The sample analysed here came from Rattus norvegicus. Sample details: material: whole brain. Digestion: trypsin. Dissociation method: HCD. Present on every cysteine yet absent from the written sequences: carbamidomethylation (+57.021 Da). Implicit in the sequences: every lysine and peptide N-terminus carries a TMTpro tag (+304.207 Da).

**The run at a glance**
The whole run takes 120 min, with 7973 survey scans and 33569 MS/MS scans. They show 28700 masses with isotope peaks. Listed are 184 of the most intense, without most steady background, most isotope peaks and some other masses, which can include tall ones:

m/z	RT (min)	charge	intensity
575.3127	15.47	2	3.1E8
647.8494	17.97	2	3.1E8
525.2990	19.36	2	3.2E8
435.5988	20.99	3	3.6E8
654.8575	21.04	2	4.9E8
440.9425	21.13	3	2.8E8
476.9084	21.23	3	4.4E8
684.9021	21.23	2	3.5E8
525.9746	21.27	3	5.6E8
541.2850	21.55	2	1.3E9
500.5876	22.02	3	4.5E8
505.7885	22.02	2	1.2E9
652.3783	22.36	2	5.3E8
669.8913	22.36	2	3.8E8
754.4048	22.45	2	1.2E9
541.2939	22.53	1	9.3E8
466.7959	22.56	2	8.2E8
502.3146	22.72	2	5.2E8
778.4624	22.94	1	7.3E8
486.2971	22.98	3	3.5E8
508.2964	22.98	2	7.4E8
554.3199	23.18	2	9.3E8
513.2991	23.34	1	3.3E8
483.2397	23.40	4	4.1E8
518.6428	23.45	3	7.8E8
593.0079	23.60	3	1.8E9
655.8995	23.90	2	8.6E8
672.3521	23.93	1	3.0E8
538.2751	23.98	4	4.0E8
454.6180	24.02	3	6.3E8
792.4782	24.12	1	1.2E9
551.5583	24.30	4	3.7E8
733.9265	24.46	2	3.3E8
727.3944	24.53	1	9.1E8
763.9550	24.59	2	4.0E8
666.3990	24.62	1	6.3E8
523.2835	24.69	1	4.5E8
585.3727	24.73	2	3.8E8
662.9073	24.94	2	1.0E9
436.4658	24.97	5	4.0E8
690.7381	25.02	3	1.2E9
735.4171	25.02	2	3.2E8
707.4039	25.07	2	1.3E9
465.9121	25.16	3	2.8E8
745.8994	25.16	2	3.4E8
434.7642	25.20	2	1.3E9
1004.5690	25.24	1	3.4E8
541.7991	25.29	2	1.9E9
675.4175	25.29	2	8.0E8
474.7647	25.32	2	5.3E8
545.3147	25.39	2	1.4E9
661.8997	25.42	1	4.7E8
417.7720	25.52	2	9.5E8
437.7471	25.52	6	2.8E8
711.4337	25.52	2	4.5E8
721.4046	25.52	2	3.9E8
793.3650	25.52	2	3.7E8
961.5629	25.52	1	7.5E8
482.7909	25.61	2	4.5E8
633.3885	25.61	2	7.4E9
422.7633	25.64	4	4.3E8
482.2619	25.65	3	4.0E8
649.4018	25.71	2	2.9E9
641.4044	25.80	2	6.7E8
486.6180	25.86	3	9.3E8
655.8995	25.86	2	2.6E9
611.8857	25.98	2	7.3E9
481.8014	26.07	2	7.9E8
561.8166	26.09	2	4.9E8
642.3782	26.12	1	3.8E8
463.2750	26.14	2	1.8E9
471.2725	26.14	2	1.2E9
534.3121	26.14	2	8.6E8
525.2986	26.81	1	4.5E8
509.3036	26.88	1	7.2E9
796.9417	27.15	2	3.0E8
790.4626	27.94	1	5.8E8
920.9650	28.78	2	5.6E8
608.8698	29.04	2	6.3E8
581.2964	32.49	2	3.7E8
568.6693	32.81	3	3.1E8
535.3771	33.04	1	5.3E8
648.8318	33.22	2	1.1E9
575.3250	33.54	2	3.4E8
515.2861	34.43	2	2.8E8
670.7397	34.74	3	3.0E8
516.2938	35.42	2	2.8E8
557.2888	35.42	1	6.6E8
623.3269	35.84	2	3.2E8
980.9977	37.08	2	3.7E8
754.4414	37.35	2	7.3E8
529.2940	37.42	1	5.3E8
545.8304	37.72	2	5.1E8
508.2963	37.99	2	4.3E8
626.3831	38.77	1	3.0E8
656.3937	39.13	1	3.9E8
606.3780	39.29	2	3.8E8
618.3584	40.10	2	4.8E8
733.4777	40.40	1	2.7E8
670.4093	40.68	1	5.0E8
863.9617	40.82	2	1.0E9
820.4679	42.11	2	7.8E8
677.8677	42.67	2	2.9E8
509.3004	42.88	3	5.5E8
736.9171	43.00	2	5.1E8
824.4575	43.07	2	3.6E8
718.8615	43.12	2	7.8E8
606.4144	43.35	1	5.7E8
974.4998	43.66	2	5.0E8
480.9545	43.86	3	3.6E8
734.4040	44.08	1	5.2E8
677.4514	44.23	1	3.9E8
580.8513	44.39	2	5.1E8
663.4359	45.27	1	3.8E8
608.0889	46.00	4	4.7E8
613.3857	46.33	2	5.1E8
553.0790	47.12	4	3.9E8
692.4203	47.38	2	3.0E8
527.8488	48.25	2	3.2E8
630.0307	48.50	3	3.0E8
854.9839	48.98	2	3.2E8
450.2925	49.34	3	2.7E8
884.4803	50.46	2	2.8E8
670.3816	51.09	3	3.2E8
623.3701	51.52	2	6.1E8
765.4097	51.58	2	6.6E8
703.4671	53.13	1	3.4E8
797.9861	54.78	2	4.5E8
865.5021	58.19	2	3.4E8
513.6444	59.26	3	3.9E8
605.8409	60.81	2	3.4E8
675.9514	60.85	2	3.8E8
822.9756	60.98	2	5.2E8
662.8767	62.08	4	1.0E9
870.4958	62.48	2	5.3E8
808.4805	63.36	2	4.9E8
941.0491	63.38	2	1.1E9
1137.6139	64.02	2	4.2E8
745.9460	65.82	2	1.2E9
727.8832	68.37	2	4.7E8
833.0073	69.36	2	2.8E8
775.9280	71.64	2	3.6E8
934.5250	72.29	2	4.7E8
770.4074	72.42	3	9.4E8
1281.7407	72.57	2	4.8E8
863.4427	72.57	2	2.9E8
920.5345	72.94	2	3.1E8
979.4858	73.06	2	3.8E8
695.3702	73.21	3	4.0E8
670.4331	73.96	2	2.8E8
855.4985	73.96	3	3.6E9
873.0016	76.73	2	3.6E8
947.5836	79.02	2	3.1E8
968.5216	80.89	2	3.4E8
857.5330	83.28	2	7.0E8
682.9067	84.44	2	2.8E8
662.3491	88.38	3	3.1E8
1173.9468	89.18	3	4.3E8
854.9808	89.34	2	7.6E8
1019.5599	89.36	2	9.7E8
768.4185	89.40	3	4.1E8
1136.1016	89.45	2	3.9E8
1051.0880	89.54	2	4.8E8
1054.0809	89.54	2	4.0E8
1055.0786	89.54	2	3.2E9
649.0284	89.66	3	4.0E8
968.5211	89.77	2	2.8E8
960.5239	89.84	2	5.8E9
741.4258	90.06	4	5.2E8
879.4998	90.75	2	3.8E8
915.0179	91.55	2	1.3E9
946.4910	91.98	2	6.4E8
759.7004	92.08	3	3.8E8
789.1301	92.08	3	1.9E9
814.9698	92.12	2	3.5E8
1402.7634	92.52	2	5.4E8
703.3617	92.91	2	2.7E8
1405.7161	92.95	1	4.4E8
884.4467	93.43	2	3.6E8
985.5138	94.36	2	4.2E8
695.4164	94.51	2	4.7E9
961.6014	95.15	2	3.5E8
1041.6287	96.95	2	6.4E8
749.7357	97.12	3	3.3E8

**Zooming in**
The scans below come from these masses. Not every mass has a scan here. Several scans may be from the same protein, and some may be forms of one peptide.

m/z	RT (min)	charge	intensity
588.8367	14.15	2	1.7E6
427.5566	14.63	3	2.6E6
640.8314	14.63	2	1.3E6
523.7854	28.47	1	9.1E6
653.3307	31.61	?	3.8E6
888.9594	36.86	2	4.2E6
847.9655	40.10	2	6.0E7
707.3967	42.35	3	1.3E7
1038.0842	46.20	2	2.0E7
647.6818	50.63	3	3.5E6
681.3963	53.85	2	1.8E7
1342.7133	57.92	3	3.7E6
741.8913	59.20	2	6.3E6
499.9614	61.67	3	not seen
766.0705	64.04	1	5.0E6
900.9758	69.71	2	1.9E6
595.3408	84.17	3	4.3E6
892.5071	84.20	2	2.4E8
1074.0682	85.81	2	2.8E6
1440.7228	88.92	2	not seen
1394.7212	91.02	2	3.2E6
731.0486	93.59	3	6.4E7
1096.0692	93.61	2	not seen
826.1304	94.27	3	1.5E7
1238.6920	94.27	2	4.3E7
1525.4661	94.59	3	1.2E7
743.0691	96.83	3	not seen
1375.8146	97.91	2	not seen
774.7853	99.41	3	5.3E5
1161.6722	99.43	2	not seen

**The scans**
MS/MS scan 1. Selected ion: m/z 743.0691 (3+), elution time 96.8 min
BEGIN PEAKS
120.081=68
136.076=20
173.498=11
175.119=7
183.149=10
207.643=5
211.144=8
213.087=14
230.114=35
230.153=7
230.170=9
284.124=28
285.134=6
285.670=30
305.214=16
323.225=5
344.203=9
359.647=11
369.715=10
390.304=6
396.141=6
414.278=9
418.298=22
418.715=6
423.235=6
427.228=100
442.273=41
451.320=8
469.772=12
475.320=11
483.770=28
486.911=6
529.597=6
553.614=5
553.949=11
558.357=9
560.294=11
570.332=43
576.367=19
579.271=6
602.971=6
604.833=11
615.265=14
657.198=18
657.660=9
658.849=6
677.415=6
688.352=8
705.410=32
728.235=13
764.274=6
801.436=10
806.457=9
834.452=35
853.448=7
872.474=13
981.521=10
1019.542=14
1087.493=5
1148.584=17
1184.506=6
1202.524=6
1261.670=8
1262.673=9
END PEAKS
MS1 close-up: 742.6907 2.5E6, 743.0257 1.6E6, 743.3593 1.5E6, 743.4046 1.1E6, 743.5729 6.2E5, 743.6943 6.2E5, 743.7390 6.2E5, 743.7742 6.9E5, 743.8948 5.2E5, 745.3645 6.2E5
Fragment ions: 175.119 (y(1) +R), 423.235 (y(3) +FT), 560.294 (y(4) +H), 688.352 (y(5) +Q), 801.436 (y(6) +L), 872.474 (y(7) +A), 1019.542 (y(8) +F), 1148.584 (y(9) +E), 1261.670 (y(10) +L), 442.273 (b(1) +H), 570.332 (b(2) +Q), 285.670 (b(2)++), 369.715 (b(4)++ +PA), 853.448 (b(5) +D), 427.228 (b(5)++), 483.770 (b(6)++ +L), 604.833 (b(8)++ +LE), 834.452 (b(12)++), 418.715 (b(5)-NH3++), 414.278 (a(1)), 284.124 (internal PAD), 285.134 (internal HF), 120.081 (imm F), 305.214 (tag ion), 1262.673 (y(10) M+1)
Peptide candidates:
- HQPADLLEFALQHFTR | 0.99

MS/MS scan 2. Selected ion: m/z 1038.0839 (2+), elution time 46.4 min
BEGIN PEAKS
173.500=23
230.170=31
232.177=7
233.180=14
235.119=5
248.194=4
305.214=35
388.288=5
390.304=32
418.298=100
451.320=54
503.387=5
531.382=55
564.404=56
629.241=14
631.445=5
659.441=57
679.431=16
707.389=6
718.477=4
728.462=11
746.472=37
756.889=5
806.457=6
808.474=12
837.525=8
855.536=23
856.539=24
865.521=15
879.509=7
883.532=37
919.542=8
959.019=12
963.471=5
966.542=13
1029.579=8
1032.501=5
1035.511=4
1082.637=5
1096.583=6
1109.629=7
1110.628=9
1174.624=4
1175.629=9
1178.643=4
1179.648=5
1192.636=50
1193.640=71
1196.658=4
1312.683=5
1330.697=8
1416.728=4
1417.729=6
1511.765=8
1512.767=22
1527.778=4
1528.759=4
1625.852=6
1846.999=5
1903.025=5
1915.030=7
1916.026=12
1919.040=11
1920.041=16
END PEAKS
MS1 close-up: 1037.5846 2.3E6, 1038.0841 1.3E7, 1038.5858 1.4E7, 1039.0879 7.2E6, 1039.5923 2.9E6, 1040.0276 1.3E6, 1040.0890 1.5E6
Fragment ions: 451.320 (y(1) +K), 564.404 (y(2) +L), 679.431 (y(3) +D), 808.474 (y(4) +E), 879.509 (y(5) +A), 966.542 (y(6) +S), 1192.636 (y(8) +PE), 1416.728 (y(10) +SH), 418.298 (b(1) +L), 531.382 (b(2) +I), 659.441 (b(3) +Q), 746.472 (b(4) +S), 883.532 (b(5) +H), 1109.629 (b(7) +PE), 1196.658 (b(8) +S), 1511.765 (b(11) +AED), 1174.624 (y(8)-H2O), 728.462 (b(4)-H2O), 865.521 (b(5)-H2O), 1178.643 (b(8)-H2O), 390.304 (a(1)), 503.387 (a(2)), 631.445 (a(3)), 718.477 (a(4)), 855.536 (a(5)), 1029.579 (precursor-NH3++), 235.119 (internal HP), 629.241 (internal PESAED), 305.214 (tag ion), 856.539 (a(5) M+1), 1110.628 (b(7) M+1), 1179.648 (b(8)-H2O M+1), 1193.640 (y(8) M+1), 1417.729 (y(10) M+1)
Peptide candidates:
- LIQSHPESAEDLK | 0.99

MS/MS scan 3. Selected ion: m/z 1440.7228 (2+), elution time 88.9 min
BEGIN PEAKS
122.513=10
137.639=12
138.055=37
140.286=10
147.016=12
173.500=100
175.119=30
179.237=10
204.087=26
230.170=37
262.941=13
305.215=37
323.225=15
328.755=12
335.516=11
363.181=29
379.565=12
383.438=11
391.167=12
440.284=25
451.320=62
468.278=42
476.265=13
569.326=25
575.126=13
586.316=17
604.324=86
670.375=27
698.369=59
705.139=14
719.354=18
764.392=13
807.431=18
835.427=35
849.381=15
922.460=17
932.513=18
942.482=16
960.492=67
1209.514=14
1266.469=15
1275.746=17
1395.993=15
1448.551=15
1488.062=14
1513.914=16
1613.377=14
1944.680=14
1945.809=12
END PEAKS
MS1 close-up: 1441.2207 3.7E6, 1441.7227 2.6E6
Fragment ions: 175.119 (y(1) +R), 363.181 (y(3) +GM), 476.265 (y(4) +L), 604.324 (y(5) +Q), 719.354 (y(6) +D), 960.492 (y(8) +QL), 468.278 (b(1) +Y), 569.326 (b(2) +T), 698.369 (b(3) +E), 835.427 (b(4) +H), 922.460 (b(5) +S), 942.482 (y(8)-H2O), 440.284 (a(1)), 670.375 (a(3)), 807.431 (a(4)), 305.215 (tag ion)
Peptide candidates:
- YTEHSTVGLAQQWDQLDQLGMR | 0.99

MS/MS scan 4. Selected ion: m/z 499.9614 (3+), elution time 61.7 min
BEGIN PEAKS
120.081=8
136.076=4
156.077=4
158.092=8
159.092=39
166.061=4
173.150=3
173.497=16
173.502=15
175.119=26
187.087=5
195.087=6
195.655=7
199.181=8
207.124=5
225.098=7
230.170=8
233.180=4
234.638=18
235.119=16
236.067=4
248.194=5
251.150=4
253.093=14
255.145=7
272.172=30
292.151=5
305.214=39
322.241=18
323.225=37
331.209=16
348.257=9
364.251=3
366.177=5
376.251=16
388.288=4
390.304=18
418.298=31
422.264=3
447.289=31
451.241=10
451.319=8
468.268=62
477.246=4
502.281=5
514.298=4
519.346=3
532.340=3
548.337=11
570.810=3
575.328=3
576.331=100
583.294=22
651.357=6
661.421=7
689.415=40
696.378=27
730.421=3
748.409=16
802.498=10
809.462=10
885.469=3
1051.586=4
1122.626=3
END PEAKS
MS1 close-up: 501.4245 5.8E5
Fragment ions: 175.119 (y(1) +R), 331.209 (y(3) +GV), 468.268 (y(4) +H), 234.638 (y(4)++), 583.294 (y(5) +D), 292.151 (y(5)++), 696.378 (y(6) +L), 809.462 (y(7) +L), 1051.586 (y(9) +EL), 1122.626 (y(10) +A), 376.251 (b(1) +A), 447.289 (b(2) +A), 576.331 (b(3) +E), 689.415 (b(4) +L), 802.498 (b(5) +L), 158.092 (y(1)-NH3), 451.241 (y(4)-NH3), 575.328 (b(8)-H2O++), 348.257 (a(1)), 548.337 (a(3)), 661.421 (a(4)), 195.087 (internal HG), 225.098 (internal DH-CO), 253.093 (internal DH), 366.177 (internal LDH), 305.214 (tag ion)
Peptide candidates:
- AAELLLDHGVR | 0.99

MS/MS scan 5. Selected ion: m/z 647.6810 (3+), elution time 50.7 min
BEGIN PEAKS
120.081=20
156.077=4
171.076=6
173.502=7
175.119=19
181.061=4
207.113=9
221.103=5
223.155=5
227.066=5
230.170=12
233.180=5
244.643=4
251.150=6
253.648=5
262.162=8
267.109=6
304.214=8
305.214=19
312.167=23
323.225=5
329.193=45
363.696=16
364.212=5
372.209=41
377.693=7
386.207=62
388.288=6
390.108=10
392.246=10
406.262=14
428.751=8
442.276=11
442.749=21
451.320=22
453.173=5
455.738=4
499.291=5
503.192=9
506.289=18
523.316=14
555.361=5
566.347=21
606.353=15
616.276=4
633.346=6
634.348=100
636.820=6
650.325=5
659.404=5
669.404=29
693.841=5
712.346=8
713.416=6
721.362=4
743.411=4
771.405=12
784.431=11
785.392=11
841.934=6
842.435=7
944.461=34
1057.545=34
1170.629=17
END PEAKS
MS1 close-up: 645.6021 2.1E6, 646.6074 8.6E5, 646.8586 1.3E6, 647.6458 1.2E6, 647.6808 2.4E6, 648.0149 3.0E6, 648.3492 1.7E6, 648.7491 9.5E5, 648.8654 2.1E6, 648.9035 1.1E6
Fragment ions: 175.119 (y(1) +R), 329.193 (y(3) +PG), 442.276 (y(4) +L), 555.361 (y(5) +L), 669.404 (y(6) +N), 784.431 (y(7) +D), 944.461 (y(8) +C), 1057.545 (y(9) +I), 1170.629 (y(10) +L), 392.246 (b(1) +S), 506.289 (b(2) +N), 634.348 (b(3) +Q), 771.405 (b(4) +H), 386.207 (b(4)++), 442.749 (b(5)++ +L), 499.291 (b(6)++ +I), 636.820 (b(8)++ +CD), 693.841 (b(9)++ +N), 312.167 (y(3)-NH3), 377.693 (b(4)-NH3++), 606.353 (a(3)), 743.411 (a(4)), 223.155 (internal HL-CO), 251.150 (internal HL), 390.108 (internal CDN), 503.192 (internal ICDN), 305.214 (tag ion)
Peptide candidates:
- SNQHLICDNLLPGR | 0.99

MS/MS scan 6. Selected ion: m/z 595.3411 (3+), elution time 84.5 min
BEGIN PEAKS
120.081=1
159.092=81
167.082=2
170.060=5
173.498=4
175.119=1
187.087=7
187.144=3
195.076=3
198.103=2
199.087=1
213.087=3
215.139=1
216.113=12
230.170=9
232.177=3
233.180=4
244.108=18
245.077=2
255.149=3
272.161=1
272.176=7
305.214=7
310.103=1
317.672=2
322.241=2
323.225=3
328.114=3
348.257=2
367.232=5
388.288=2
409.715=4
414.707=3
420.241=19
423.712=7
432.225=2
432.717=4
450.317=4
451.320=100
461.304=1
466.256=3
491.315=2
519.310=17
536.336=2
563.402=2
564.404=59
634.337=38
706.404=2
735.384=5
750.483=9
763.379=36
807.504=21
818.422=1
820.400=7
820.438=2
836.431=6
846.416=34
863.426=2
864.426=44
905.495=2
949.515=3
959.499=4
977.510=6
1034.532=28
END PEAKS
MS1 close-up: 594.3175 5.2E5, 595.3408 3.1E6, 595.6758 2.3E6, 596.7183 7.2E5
Fragment ions: 451.320 (y(1) +K), 564.404 (y(2) +I), 750.483 (y(3) +W), 807.504 (y(4) +G), 420.241 (b(1) +D), 519.310 (b(2) +V), 634.337 (b(3) +D), 763.379 (b(4) +E), 864.426 (b(5) +T), 977.510 (b(6) +I), 1034.532 (b(7) +G), 367.232 (y(3)-NH3++), 846.416 (b(5)-H2O), 959.499 (b(6)-H2O), 491.315 (a(2)), 735.384 (a(4)), 836.431 (a(5)), 949.515 (a(6)), 187.144 (internal TI-CO), 215.139 (internal TI), 216.113 (internal GW-CO), 244.108 (internal GW), 245.077 (internal DE), 272.161 (internal TIG), 159.092 (imm W), 305.214 (tag ion)
Peptide candidates:
- DVDETIGWIK | 0.99

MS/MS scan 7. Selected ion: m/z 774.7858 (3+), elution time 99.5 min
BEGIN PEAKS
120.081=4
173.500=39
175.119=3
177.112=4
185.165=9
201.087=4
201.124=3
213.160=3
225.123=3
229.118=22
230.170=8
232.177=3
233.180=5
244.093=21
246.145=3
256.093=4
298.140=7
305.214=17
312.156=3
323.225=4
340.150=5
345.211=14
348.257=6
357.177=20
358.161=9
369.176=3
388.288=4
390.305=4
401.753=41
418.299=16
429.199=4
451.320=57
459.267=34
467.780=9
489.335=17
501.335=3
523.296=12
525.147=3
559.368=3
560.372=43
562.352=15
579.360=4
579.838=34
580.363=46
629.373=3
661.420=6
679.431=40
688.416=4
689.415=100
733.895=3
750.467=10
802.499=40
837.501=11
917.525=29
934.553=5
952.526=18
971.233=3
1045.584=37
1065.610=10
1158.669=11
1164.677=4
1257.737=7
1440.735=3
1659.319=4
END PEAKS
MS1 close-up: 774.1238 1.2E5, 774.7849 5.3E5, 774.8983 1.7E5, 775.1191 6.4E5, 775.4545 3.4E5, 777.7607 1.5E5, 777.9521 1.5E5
Fragment ions: 451.320 (y(1) +K), 580.363 (y(2) +E), 679.431 (y(3) +V), 750.467 (y(4) +A), 837.501 (y(5) +S), 952.526 (y(6) +D), 1065.610 (y(7) +I), 1164.677 (y(8) +V), 418.299 (b(1) +L), 489.335 (b(2) +A), 560.372 (b(3) +A), 689.415 (b(4) +E), 802.499 (b(5) +L), 917.525 (b(6) +D), 1045.584 (b(7) +Q), 1158.669 (b(8) +L), 1257.737 (b(9) +V), 562.352 (y(2)-H2O), 661.420 (y(3)-H2O), 390.305 (a(1)), 185.165 (internal LV-CO), 201.087 (internal AE), 201.124 (internal LD-CO), 213.160 (internal LV), 229.118 (internal LD), 244.093 (internal DQ), 340.150 (internal ELD-H2O), 357.177 (internal LDQ), 358.161 (internal ELD), 429.199 (internal AELD), 305.214 (tag ion)
Peptide candidates:
- LAAELDQLVIDSAVEK | 0.99

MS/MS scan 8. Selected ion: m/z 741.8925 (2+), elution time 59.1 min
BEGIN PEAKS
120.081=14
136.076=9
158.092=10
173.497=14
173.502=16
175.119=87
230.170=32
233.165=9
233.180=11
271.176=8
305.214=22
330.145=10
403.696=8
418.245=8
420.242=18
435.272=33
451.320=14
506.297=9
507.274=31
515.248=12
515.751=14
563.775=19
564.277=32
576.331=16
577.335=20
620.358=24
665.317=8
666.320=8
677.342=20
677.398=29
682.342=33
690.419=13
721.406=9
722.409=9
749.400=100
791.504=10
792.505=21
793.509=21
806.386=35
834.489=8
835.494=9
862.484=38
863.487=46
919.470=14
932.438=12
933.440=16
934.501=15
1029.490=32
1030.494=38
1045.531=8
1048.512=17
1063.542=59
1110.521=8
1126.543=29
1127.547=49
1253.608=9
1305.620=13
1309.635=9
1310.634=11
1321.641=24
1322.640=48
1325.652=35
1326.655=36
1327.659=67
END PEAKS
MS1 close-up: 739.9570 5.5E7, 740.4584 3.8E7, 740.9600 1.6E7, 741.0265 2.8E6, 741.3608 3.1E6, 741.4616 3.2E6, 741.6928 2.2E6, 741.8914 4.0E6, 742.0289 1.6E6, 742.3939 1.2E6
Fragment ions: 175.119 (y(1) +R), 435.272 (y(3) +FL), 677.398 (y(5) +IE), 934.501 (y(7) +QE), 1063.542 (y(8) +E), 420.242 (b(1) +D), 677.342 (b(3) +EQ), 806.386 (b(4) +E), 919.470 (b(5) +I), 1048.512 (b(6) +E), 158.092 (y(1)-NH3), 271.176 (y(2)-NH3), 418.245 (y(3)-NH3), 1045.531 (y(8)-H2O), 1030.494 (b(6)-H2O), 120.081 (imm F), 305.214 (tag ion)
Peptide candidates:
- DEQEIEFLR | 0.99

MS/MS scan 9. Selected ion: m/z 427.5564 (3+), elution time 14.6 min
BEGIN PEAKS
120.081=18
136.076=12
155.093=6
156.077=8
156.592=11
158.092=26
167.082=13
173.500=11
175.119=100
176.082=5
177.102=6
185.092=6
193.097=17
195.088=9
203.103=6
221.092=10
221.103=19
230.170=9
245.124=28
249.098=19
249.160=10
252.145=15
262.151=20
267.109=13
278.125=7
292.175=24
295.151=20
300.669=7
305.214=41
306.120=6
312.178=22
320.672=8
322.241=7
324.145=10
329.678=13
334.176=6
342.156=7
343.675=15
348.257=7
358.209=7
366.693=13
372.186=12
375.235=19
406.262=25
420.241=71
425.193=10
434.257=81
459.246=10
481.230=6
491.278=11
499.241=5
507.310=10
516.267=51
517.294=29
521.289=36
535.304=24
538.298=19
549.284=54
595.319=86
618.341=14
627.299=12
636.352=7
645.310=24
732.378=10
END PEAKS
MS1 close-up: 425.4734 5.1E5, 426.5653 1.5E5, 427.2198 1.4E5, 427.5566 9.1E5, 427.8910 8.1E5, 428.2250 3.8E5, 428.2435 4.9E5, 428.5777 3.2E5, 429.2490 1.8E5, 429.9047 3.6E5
Fragment ions: 175.119 (y(1) +R), 312.178 (y(2) +H), 156.592 (y(2)++), 459.246 (y(3) +F), 516.267 (y(4) +G), 645.310 (y(5) +E), 434.257 (b(1) +E), 535.304 (b(2) +T), 636.352 (b(3) +T), 158.092 (y(1)-NH3), 295.151 (y(2)-NH3), 499.241 (y(4)-NH3), 627.299 (y(5)-H2O), 517.294 (b(2)-H2O), 618.341 (b(3)-H2O), 406.262 (a(1)), 507.310 (a(2)), 342.156 (internal GFH), 120.081 (imm F), 305.214 (tag ion)
Peptide candidates:
- ETTEGFHR | 0.99

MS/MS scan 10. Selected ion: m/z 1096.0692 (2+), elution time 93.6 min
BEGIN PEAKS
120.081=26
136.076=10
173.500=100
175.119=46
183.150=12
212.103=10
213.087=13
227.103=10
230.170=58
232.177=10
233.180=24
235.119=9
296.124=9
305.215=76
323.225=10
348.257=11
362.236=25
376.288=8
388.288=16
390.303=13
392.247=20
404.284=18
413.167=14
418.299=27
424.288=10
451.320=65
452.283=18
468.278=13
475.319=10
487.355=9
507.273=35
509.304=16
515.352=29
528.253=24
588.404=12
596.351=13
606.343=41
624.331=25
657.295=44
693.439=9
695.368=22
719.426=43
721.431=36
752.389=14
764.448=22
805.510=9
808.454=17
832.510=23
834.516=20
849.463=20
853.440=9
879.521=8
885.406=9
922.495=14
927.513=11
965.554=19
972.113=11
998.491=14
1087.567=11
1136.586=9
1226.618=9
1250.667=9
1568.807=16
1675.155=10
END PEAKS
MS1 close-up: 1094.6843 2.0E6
Fragment ions: 175.119 (y(1) +R), 528.253 (y(4) +SHE), 657.295 (y(5) +E), 885.406 (y(7) +LD), 998.491 (y(8) +I), 362.236 (b(1) +G), 509.304 (b(2) +F), 624.331 (b(3) +D), 752.389 (b(4) +Q), 853.440 (b(5) +T), 120.081 (imm F), 305.215 (tag ion)
Peptide candidates:
- GFDQTINLILDESHER | 0.99

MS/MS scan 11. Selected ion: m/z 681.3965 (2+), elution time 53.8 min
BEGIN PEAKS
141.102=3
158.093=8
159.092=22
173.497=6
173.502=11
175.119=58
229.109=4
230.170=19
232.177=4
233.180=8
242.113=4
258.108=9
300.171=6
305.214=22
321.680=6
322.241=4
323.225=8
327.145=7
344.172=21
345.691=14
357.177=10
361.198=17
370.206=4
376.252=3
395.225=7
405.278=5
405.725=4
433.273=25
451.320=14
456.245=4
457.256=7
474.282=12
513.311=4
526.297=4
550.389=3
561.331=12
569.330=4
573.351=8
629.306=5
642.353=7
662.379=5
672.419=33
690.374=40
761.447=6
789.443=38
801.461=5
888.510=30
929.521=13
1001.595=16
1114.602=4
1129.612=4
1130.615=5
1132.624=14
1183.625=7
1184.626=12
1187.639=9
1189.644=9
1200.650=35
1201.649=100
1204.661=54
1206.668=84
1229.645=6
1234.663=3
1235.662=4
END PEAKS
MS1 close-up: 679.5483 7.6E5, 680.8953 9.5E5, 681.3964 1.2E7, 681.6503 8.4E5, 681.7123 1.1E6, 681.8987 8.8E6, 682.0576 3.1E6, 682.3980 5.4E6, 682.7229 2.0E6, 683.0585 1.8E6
Fragment ions: 175.119 (y(1) +R), 361.198 (y(2) +W), 474.282 (y(3) +L), 573.351 (y(4) +V), 672.419 (y(5) +V), 801.461 (y(6) +E), 929.521 (y(7) +Q), 433.273 (b(1) +Q), 561.331 (b(2) +Q), 690.374 (b(3) +E), 789.443 (b(4) +V), 888.510 (b(5) +V), 1001.595 (b(6) +L), 158.093 (y(1)-NH3), 344.172 (y(2)-NH3), 457.256 (y(3)-NH3), 405.278 (a(1)), 662.379 (a(3)), 761.447 (a(4)), 357.177 (internal QEV), 456.245 (internal QEVV), 159.092 (imm W), 305.214 (tag ion)
Peptide candidates:
- QQEVVLWR | 0.99

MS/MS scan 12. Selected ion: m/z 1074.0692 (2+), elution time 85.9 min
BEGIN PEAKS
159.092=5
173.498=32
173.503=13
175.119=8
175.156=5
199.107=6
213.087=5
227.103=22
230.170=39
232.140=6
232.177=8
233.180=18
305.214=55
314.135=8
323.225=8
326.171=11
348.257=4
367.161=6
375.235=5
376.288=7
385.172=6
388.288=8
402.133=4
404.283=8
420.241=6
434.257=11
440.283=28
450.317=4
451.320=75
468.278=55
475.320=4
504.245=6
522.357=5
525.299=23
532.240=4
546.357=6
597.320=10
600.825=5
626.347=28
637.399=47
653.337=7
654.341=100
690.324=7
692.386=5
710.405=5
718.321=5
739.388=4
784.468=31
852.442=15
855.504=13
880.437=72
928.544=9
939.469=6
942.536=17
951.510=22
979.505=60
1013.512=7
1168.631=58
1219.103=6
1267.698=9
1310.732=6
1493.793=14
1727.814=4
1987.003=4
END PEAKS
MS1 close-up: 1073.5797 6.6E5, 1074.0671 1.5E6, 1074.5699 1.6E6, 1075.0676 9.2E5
Fragment ions: 451.320 (y(1) +K), 637.399 (y(2) +W), 784.468 (y(3) +F), 855.504 (y(4) +A), 942.536 (y(5) +S), 1168.631 (y(7) +PE), 1267.698 (y(8) +V), 1493.793 (y(10) +PE), 468.278 (b(1) +Y), 525.299 (b(2) +G), 654.341 (b(3) +E), 880.437 (b(5) +PE), 979.505 (b(6) +V), 440.283 (a(1)), 626.347 (a(3)), 852.442 (a(5)), 951.510 (a(6)), 199.107 (internal EP-CO), 227.103 (internal EP), 314.135 (internal PES), 326.171 (internal PEV), 385.172 (internal PESA), 532.240 (internal PESAF), 718.321 (internal PESAFW), 159.092 (imm W), 305.214 (tag ion)
Peptide candidates:
- YGEPEVPESAFWK | 0.99

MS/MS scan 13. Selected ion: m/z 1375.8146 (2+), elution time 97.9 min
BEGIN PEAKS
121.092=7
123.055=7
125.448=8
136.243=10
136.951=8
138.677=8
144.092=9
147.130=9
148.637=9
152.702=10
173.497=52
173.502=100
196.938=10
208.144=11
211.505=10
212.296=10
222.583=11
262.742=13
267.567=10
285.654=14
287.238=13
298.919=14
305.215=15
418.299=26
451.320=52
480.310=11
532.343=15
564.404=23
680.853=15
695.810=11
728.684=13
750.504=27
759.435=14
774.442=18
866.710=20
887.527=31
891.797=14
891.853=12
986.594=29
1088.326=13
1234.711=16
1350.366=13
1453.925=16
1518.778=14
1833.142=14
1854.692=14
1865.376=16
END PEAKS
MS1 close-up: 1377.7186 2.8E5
Fragment ions: 451.320 (y(1) +K), 564.404 (y(2) +I), 750.504 (y(4) +SV), 418.299 (b(1) +L), 532.343 (b(2) +N), 774.442 (b(5) +GQG), 887.527 (b(6) +L), 986.594 (b(7) +V), 1234.711 (b(9) +FT), 305.215 (tag ion)
Peptide candidates:
- LNGQGLVFTLPLTDQVSVIK | 0.90

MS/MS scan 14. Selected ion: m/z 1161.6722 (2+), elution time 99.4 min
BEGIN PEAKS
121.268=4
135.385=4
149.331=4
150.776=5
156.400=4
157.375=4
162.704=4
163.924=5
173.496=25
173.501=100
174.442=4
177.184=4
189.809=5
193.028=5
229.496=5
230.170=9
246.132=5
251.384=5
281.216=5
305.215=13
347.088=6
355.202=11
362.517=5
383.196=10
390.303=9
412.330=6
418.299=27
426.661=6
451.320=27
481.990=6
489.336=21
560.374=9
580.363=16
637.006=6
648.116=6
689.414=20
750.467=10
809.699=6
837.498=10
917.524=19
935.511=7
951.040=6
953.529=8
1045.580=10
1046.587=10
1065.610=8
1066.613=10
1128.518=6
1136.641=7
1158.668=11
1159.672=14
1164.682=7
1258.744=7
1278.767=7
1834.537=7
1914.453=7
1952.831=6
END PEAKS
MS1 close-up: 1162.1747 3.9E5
Same neutral mass as scan 7, at another charge and at about the same time. Shared peaks include that scan's b(7), b(8), y(1), y(2), y(4), y(5), y(7) and y(8).
Fragment ions: 451.320 (y(1) +K), 580.363 (y(2) +E), 750.467 (y(4) +AV), 837.498 (y(5) +S), 1065.610 (y(7) +ID), 1164.682 (y(8) +V), 418.299 (b(1) +L), 489.336 (b(2) +A), 560.374 (b(3) +A), 689.414 (b(4) +E), 917.524 (b(6) +LD), 1045.580 (b(7) +Q), 1158.668 (b(8) +L), 390.303 (a(1)), 305.215 (tag ion), 1046.587 (b(7) M+1), 1066.613 (y(7) M+1), 1159.672 (b(8) M+1)
Peptide candidates:
- LAAELDQLVIDSAVEK | 0.99

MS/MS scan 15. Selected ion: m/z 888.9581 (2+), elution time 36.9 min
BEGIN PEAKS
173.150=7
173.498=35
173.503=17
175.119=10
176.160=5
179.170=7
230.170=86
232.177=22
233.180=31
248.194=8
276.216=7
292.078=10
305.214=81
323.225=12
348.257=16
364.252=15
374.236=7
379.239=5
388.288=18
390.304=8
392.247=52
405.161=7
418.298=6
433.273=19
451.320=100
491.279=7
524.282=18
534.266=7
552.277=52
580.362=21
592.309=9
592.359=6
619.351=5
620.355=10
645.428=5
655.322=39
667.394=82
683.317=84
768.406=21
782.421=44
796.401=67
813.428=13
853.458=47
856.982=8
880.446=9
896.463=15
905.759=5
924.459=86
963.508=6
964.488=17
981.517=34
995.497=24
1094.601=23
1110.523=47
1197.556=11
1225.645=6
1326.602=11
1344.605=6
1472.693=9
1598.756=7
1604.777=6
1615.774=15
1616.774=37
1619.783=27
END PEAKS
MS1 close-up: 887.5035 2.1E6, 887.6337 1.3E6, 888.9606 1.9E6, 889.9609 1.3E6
Fragment ions: 451.320 (y(1) +K), 580.362 (y(2) +E), 667.394 (y(3) +S), 782.421 (y(4) +D), 853.458 (y(5) +A), 981.517 (y(6) +Q), 1094.601 (y(7) +L), 1225.645 (y(8) +M), 392.247 (b(1) +S), 552.277 (b(2) +C), 683.317 (b(3) +M), 796.401 (b(4) +L), 924.459 (b(5) +Q), 995.497 (b(6) +A), 1110.523 (b(7) +D), 1197.556 (b(8) +S), 1326.602 (b(9) +E), 963.508 (y(6)-H2O), 964.488 (y(6)-NH3), 534.266 (b(2)-H2O), 364.252 (a(1)), 524.282 (a(2)), 655.322 (a(3)), 768.406 (a(4)), 896.463 (a(5)), 880.446 (precursor-NH3++), 292.078 (internal CM), 405.161 (internal CML), 305.214 (tag ion)
Peptide candidates:
- SCMLQADSEK | 0.99

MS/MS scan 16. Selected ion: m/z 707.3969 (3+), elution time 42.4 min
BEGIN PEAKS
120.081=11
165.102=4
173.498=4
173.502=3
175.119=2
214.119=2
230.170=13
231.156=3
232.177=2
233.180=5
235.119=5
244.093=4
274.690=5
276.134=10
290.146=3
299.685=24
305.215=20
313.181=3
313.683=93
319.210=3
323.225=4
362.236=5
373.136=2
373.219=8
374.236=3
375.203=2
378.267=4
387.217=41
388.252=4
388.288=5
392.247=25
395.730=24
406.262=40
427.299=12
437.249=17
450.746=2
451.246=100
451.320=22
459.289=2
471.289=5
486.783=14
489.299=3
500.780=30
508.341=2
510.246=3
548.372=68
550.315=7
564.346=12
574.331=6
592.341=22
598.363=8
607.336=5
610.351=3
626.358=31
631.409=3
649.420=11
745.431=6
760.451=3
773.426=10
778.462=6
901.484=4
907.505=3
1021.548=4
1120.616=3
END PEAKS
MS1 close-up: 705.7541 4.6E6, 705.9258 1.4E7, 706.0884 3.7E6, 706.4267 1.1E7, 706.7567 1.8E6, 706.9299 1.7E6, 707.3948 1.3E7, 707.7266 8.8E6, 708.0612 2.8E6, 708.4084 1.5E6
Fragment ions: 451.320 (y(1) +K), 548.372 (y(2) +P), 274.690 (y(2)++), 649.420 (y(3) +T), 778.462 (y(4) +E), 907.505 (y(5) +E), 1021.548 (y(6) +N), 1120.616 (y(7) +V), 610.351 (y(8)++ +V), 392.247 (b(1) +S), 489.299 (b(2) +P), 626.358 (b(3) +H), 313.683 (b(3)++), 773.426 (b(4) +F), 387.217 (b(4)++), 901.484 (b(5) +Q), 451.246 (b(5)++), 500.780 (b(6)++ +V), 550.315 (b(7)++ +V), 607.336 (b(8)++ +N), 631.409 (y(3)-H2O), 760.451 (y(4)-H2O), 471.289 (b(2)-H2O), 598.363 (a(3)), 745.431 (a(4)), 214.119 (internal VN), 235.119 (internal PH), 244.093 (internal NE), 276.134 (internal FQ), 373.136 (internal NEE), 375.203 (internal FQV), 510.246 (internal PHFQ), 120.081 (imm F), 305.215 (tag ion)
Peptide candidates:
- SPHFQVVNEETPK | 0.90

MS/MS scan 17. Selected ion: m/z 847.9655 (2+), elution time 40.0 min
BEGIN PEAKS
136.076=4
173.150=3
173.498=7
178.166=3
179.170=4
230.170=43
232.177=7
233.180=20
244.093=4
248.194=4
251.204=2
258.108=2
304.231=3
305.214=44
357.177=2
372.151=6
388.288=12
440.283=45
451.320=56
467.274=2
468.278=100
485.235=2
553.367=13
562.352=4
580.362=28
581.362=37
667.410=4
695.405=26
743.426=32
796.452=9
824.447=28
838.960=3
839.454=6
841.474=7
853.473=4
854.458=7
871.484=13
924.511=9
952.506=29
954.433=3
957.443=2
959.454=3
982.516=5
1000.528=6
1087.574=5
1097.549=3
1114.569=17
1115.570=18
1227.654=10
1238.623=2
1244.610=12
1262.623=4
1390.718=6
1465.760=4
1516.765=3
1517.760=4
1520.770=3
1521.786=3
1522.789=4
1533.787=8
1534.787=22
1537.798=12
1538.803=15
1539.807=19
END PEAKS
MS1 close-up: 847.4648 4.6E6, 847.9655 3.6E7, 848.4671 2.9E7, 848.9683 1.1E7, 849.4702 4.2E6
Fragment ions: 451.320 (y(1) +K), 580.362 (y(2) +E), 743.426 (y(3) +Y), 871.484 (y(4) +Q), 1000.528 (y(5) +E), 1114.569 (y(6) +N), 1227.654 (y(7) +I), 468.278 (b(1) +Y), 581.362 (b(2) +I), 695.405 (b(3) +N), 824.447 (b(4) +E), 952.506 (b(5) +Q), 1115.570 (b(6) +Y), 1244.610 (b(7) +E), 562.352 (y(2)-H2O), 853.473 (y(4)-H2O), 854.458 (y(4)-NH3), 982.516 (y(5)-H2O), 1097.549 (b(6)-H2O), 440.283 (a(1)), 553.367 (a(2)), 667.410 (a(3)), 796.452 (a(4)), 924.511 (a(5)), 1087.574 (a(6)), 838.960 (precursor-H2O++), 839.454 (precursor-NH3++), 244.093 (internal NE), 258.108 (internal EQ), 357.177 (internal INE), 372.151 (internal NEQ), 485.235 (internal INEQ), 136.076 (imm Y), 305.214 (tag ion)
Peptide candidates:
- YINEQYEK | 0.99

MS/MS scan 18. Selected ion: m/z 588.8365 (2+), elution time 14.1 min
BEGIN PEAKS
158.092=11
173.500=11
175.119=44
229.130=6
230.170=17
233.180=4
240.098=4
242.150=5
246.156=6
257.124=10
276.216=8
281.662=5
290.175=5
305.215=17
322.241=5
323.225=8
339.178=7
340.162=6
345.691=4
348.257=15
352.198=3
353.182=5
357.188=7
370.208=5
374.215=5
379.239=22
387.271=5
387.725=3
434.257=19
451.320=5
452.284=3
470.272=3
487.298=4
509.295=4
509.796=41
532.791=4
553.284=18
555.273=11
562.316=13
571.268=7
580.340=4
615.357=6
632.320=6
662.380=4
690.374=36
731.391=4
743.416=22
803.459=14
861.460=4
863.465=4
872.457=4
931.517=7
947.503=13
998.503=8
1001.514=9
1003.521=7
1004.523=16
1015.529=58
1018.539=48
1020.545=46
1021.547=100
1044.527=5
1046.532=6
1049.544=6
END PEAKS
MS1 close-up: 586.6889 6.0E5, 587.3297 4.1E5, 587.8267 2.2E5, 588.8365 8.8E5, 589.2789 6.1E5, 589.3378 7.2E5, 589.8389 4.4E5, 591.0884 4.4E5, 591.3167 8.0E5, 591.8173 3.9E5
Fragment ions: 175.119 (y(1) +R), 246.156 (y(2) +A), 374.215 (y(3) +Q), 487.298 (y(4) +I), 615.357 (y(5) +Q), 743.416 (y(6) +Q), 434.257 (b(1) +E), 562.316 (b(2) +Q), 690.374 (b(3) +Q), 803.459 (b(4) +I), 931.517 (b(5) +Q), 158.092 (y(1)-NH3), 229.130 (y(2)-NH3), 357.188 (y(3)-NH3), 470.272 (y(4)-NH3), 662.380 (a(3)), 370.208 (internal QQI), 305.215 (tag ion)
Peptide candidates:
- EQQIQAR | 0.85
- EQQLQAR | 0.05
I/L variants: identical fragment masses.

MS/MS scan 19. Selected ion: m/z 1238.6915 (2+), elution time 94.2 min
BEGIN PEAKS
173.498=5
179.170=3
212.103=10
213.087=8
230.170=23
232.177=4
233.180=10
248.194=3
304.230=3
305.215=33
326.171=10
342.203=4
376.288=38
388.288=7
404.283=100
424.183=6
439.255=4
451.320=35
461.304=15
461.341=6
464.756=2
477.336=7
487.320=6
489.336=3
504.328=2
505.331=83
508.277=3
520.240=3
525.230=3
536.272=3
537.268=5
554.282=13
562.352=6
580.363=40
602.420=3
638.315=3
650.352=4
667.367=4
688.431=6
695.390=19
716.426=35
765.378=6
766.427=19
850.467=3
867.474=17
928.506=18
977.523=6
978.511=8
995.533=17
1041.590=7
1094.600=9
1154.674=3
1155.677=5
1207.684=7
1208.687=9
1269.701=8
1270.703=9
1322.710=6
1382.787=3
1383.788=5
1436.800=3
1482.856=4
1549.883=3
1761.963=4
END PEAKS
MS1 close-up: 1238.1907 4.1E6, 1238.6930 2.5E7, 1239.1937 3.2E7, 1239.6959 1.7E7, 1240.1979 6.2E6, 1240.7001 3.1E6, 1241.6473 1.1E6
Fragment ions: 451.320 (y(1) +K), 580.363 (y(2) +E), 695.390 (y(3) +D), 766.427 (y(4) +A), 867.474 (y(5) +T), 995.533 (y(6) +Q), 1094.600 (y(7) +V), 1207.684 (y(8) +L), 1322.710 (y(9) +D), 404.283 (b(1) +V), 505.331 (b(2) +T), 716.426 (b(4) +PN), 928.506 (b(6) +PD), 1041.590 (b(7) +L), 1154.674 (b(8) +L), 1269.701 (b(9) +D), 1382.787 (b(10) +L), 562.352 (y(2)-H2O), 977.523 (y(6)-H2O), 978.511 (y(6)-NH3), 487.320 (b(2)-H2O), 376.288 (a(1)), 477.336 (a(2)), 688.431 (a(4)), 212.103 (internal PN), 213.087 (internal PD), 326.171 (internal PDL), 342.203 (internal DLL), 424.183 (internal PNPD), 439.255 (internal PDLL), 537.268 (internal PNPDL), 554.282 (internal PDLLD), 650.352 (internal PNPDLL), 667.367 (internal PDLLDL), 305.215 (tag ion), 1155.677 (b(8) M+1), 1208.687 (y(8) M+1), 1270.703 (b(9) M+1), 1383.788 (b(10) M+1)
Peptide candidates:
- VTPNPDLLDLVQTADEK | 0.99

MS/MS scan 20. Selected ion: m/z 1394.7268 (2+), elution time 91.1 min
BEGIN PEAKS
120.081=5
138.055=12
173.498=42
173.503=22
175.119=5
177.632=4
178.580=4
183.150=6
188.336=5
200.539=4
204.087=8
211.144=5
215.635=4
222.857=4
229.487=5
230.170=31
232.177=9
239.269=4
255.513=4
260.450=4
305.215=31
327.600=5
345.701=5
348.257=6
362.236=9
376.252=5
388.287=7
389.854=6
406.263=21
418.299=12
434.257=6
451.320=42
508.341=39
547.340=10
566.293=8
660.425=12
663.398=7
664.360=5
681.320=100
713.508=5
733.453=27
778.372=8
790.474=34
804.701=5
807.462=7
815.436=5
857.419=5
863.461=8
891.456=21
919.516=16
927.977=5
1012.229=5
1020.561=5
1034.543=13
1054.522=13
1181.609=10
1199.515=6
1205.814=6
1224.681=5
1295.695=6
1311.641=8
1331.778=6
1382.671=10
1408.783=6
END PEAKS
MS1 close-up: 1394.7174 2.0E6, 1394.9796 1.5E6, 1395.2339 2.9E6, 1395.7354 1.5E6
Fragment ions: 451.320 (y(1) +K), 508.341 (y(2) +G), 733.453 (y(4) +PQ), 790.474 (y(5) +G), 919.516 (y(6) +E), 1034.543 (y(7) +D), 1181.609 (y(8) +F), 406.263 (b(1) +T), 566.293 (b(2) +C), 681.320 (b(3) +D), 778.372 (b(4) +P), 891.456 (b(5) +L), 1054.522 (b(6) +Y), 863.461 (a(5)), 183.150 (internal PL-CO), 211.144 (internal PL), 120.081 (imm F), 305.215 (tag ion)
Peptide candidates:
- TCDPLYQQALLFDEGPQGK | 0.99

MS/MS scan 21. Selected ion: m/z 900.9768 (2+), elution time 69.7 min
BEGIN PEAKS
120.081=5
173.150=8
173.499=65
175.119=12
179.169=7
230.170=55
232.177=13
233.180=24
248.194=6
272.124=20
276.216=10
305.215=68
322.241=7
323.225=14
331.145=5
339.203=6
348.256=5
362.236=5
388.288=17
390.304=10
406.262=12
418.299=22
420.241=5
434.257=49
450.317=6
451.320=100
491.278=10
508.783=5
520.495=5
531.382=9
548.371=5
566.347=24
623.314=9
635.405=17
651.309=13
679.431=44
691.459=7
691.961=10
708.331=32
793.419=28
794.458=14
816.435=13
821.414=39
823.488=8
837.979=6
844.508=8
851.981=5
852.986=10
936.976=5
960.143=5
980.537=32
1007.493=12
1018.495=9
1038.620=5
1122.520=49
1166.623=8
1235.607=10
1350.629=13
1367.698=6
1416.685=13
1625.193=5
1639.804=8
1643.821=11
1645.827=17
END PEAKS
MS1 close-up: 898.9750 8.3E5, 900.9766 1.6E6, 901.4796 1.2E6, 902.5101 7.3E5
Fragment ions: 451.320 (y(1) +K), 566.347 (y(2) +D), 679.431 (y(3) +I), 794.458 (y(4) +D), 980.537 (y(5) +W), 1367.698 (y(9)), 434.257 (b(1) +E), 491.278 (b(2) +G), 651.309 (b(3) +C), 708.331 (b(4) +G), 821.414 (b(5) +I), 1007.493 (b(6) +W), 1122.520 (b(7) +D), 1235.607 (b(8) +I), 1350.629 (b(9) +D), 406.262 (a(1)), 623.314 (a(3)), 793.419 (a(5)), 331.145 (internal CGI), 305.215 (tag ion)
Peptide candidates:
- EGCGIWDIDK | 0.99

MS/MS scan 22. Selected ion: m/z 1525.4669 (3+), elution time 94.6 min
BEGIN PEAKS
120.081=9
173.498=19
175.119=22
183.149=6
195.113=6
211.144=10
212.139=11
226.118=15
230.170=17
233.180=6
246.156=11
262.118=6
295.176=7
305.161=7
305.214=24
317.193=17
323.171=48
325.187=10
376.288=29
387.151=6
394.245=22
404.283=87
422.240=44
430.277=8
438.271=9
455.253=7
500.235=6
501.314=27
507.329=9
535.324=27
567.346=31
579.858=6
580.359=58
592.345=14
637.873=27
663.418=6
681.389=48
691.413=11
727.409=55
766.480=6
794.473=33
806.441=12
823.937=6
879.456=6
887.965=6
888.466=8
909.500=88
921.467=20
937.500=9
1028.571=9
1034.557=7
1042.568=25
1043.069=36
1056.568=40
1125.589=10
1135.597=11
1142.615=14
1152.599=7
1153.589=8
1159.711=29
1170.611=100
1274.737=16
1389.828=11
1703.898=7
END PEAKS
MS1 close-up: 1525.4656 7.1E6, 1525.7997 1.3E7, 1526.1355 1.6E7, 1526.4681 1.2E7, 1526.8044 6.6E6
Fragment ions: 175.119 (y(1) +R), 246.156 (y(2) +A), 317.193 (y(3) +A), 430.277 (y(4) +L), 501.314 (y(5) +A), 727.409 (y(7) +PE), 1159.711 (y(8) +K), 580.359 (y(8)++), 1274.737 (y(9) +D), 637.873 (y(9)++), 823.937 (y(12)++ +QED), 887.965 (y(13)++ +Q), 937.500 (y(14)++ +V), 1042.568 (y(16)++ +PL), 1135.597 (y(18)++ +GE), 404.283 (b(1) +V), 567.346 (b(2) +Y), 681.389 (b(3) +N), 794.473 (b(4) +L), 909.500 (b(5) +D), 1056.568 (b(6) +F), 1170.611 (b(7) +N), 879.456 (y(13)-NH3++), 1152.599 (b(7)-H2O), 1153.589 (b(7)-NH3), 376.288 (a(1)), 766.480 (a(4)), 1028.571 (a(6)), 1142.615 (a(7)), 183.149 (internal PL-CO), 195.113 (internal PP), 211.144 (internal PL), 226.118 (internal PQ), 262.118 (internal FN), 323.171 (internal PPQ), 325.187 (internal PQV), 387.151 (internal GVDD), 422.240 (internal PPQV), 438.271 (internal PQVL), 535.324 (internal PPQVL), 592.345 (internal PPQVLG), 120.081 (imm F), 305.214 (tag ion), 888.466 (y(13)++ M+1), 1043.069 (y(16)++ M+1)
Peptide candidates:
- VYNLDFNPPQVLGVDDITGEPLVQQEDDKPEALAAR | 0.99

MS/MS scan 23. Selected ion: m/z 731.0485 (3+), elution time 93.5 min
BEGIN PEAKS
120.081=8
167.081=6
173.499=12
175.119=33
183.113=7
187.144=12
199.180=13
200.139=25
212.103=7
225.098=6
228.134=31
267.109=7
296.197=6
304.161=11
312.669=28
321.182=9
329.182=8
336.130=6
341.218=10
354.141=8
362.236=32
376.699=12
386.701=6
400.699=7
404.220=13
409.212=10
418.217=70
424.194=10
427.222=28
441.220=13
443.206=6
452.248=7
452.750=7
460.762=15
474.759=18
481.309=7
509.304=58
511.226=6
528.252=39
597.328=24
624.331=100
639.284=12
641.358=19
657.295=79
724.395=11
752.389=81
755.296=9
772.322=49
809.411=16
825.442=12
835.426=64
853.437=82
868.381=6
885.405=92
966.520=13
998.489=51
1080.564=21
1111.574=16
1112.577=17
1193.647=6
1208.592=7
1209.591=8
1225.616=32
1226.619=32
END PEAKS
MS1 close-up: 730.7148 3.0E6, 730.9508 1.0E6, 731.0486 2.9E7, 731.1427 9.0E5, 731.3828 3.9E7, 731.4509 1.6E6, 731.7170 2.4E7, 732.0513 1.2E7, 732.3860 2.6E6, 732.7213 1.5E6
The same neutral mass as scan 10, in a different charge state and at about the same time. Recurring here: scan 10's b(3), b(4), b(5), y(1), y(4), y(5), y(7) and y(8).
Fragment ions: 175.119 (y(1) +R), 304.161 (y(2) +E), 441.220 (y(3) +H), 528.252 (y(4) +S), 657.295 (y(5) +E), 772.322 (y(6) +D), 885.405 (y(7) +L), 443.206 (y(7)++), 998.489 (y(8) +I), 1111.574 (y(9) +L), 1225.616 (y(10) +N), 362.236 (b(1) +G), 509.304 (b(2) +F), 624.331 (b(3) +D), 752.389 (b(4) +Q), 853.437 (b(5) +T), 966.520 (b(6) +I), 1080.564 (b(7) +N), 1193.647 (b(8) +L), 424.194 (y(3)-NH3), 511.226 (y(4)-NH3), 639.284 (y(5)-H2O), 755.296 (y(6)-NH3), 868.381 (y(7)-NH3), 1208.592 (y(10)-NH3), 835.426 (b(5)-H2O), 481.309 (a(2)), 724.395 (a(4)), 825.442 (a(5)), 200.139 (internal IN-CO), 225.098 (internal SH), 228.134 (internal IN), 267.109 (internal HE), 329.182 (internal TIN), 336.130 (internal ESH-H2O), 341.218 (internal INL), 354.141 (internal ESH), 120.081 (imm F), 1112.577 (y(9) M+1), 1209.591 (y(10)-NH3 M+1), 1226.619 (y(10) M+1)
Peptide candidates:
- GFDQTINLILDESHER | 0.99

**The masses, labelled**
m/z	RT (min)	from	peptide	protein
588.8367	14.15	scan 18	EQQIQAR	Sptan1 (or a close relative)
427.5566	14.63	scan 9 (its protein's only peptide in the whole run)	ETTEGFHR	Ctbs (rests on one peptide)
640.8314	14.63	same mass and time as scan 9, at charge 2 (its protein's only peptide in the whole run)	ETTEGFHR	Ctbs (rests on one peptide)
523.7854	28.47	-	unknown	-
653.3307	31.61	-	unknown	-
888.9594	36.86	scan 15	SCMLQADSEK	Acap2
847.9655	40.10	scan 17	YINEQYEK	Septin3
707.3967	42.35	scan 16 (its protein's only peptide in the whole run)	SPHFQVVNEETPK	Rabgap1 (rests on one peptide)
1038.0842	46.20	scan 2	LIQSHPESAEDLK	Sptan1
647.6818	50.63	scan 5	SNQHLICDNLLPGR	Ryr2
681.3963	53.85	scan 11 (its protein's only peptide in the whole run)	QQEVVLWR	Vps26b (rests on one peptide)
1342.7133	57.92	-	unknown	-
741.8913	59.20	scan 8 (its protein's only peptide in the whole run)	DEQEIEFLR	Jakmip1 (rests on one peptide)
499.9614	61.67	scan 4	AAELLLDHGVR	Ppp1r16b
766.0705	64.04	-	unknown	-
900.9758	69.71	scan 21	EGCGIWDIDK	Sptbn4
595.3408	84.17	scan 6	DVDETIGWIK	Sptan1
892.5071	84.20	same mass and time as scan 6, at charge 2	DVDETIGWIK	Sptan1
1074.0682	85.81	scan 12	YGEPEVPESAFWK	Ryr2
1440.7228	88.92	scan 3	YTEHSTVGLAQQWDQLDQLGMR	Sptan1
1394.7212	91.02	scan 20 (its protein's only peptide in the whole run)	TCDPLYQQALLFDEGPQGK	Rims3 (rests on one peptide)
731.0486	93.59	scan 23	GFDQTINLILDESHER	Lsm8
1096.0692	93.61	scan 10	GFDQTINLILDESHER	Lsm8
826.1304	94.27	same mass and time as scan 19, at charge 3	VTPNPDLLDLVQTADEK	Synpo
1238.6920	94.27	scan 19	VTPNPDLLDLVQTADEK	Synpo
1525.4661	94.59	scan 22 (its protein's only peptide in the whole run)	VYNLDFNPPQVLGVDDITGEPLVQQEDDKPEALAAR	Ak4 (rests on one peptide)
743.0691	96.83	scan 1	HQPADLLEFALQHFTR	Prkar2b
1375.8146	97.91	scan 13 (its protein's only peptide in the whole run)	LNGQGLVFTLPLTDQVSVIK	Sf3a1 (rests on one peptide)
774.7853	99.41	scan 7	LAAELDQLVIDSAVEK	a variant or close relative of Acap2
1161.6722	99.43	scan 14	LAAELDQLVIDSAVEK	a variant or close relative of Acap2

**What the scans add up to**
- Scans 2, 3, 6 and 18: 4 peptides of Spectrin alpha chain, non-erythrocytic 1 (Sptan1, P16086). These scans cover residues 263-272, 1299-1311, 2282-2303 and 2309-2315 of its 2472 residues. 1 of the peptides could also come from a close relative.
- Scans 5 and 12: 2 peptides of Ryanodine receptor 2 (Ryr2, B0LPN4). These scans cover residues 620-633 and 4457-4469 of its 4955 residues.
- Scans 7, 14 and 15: 2 peptides of Arf-GAP with coiled-coil, ANK repeat and PH domain-containing protein 2 (Acap2, Q5FVC7) or of its close relatives.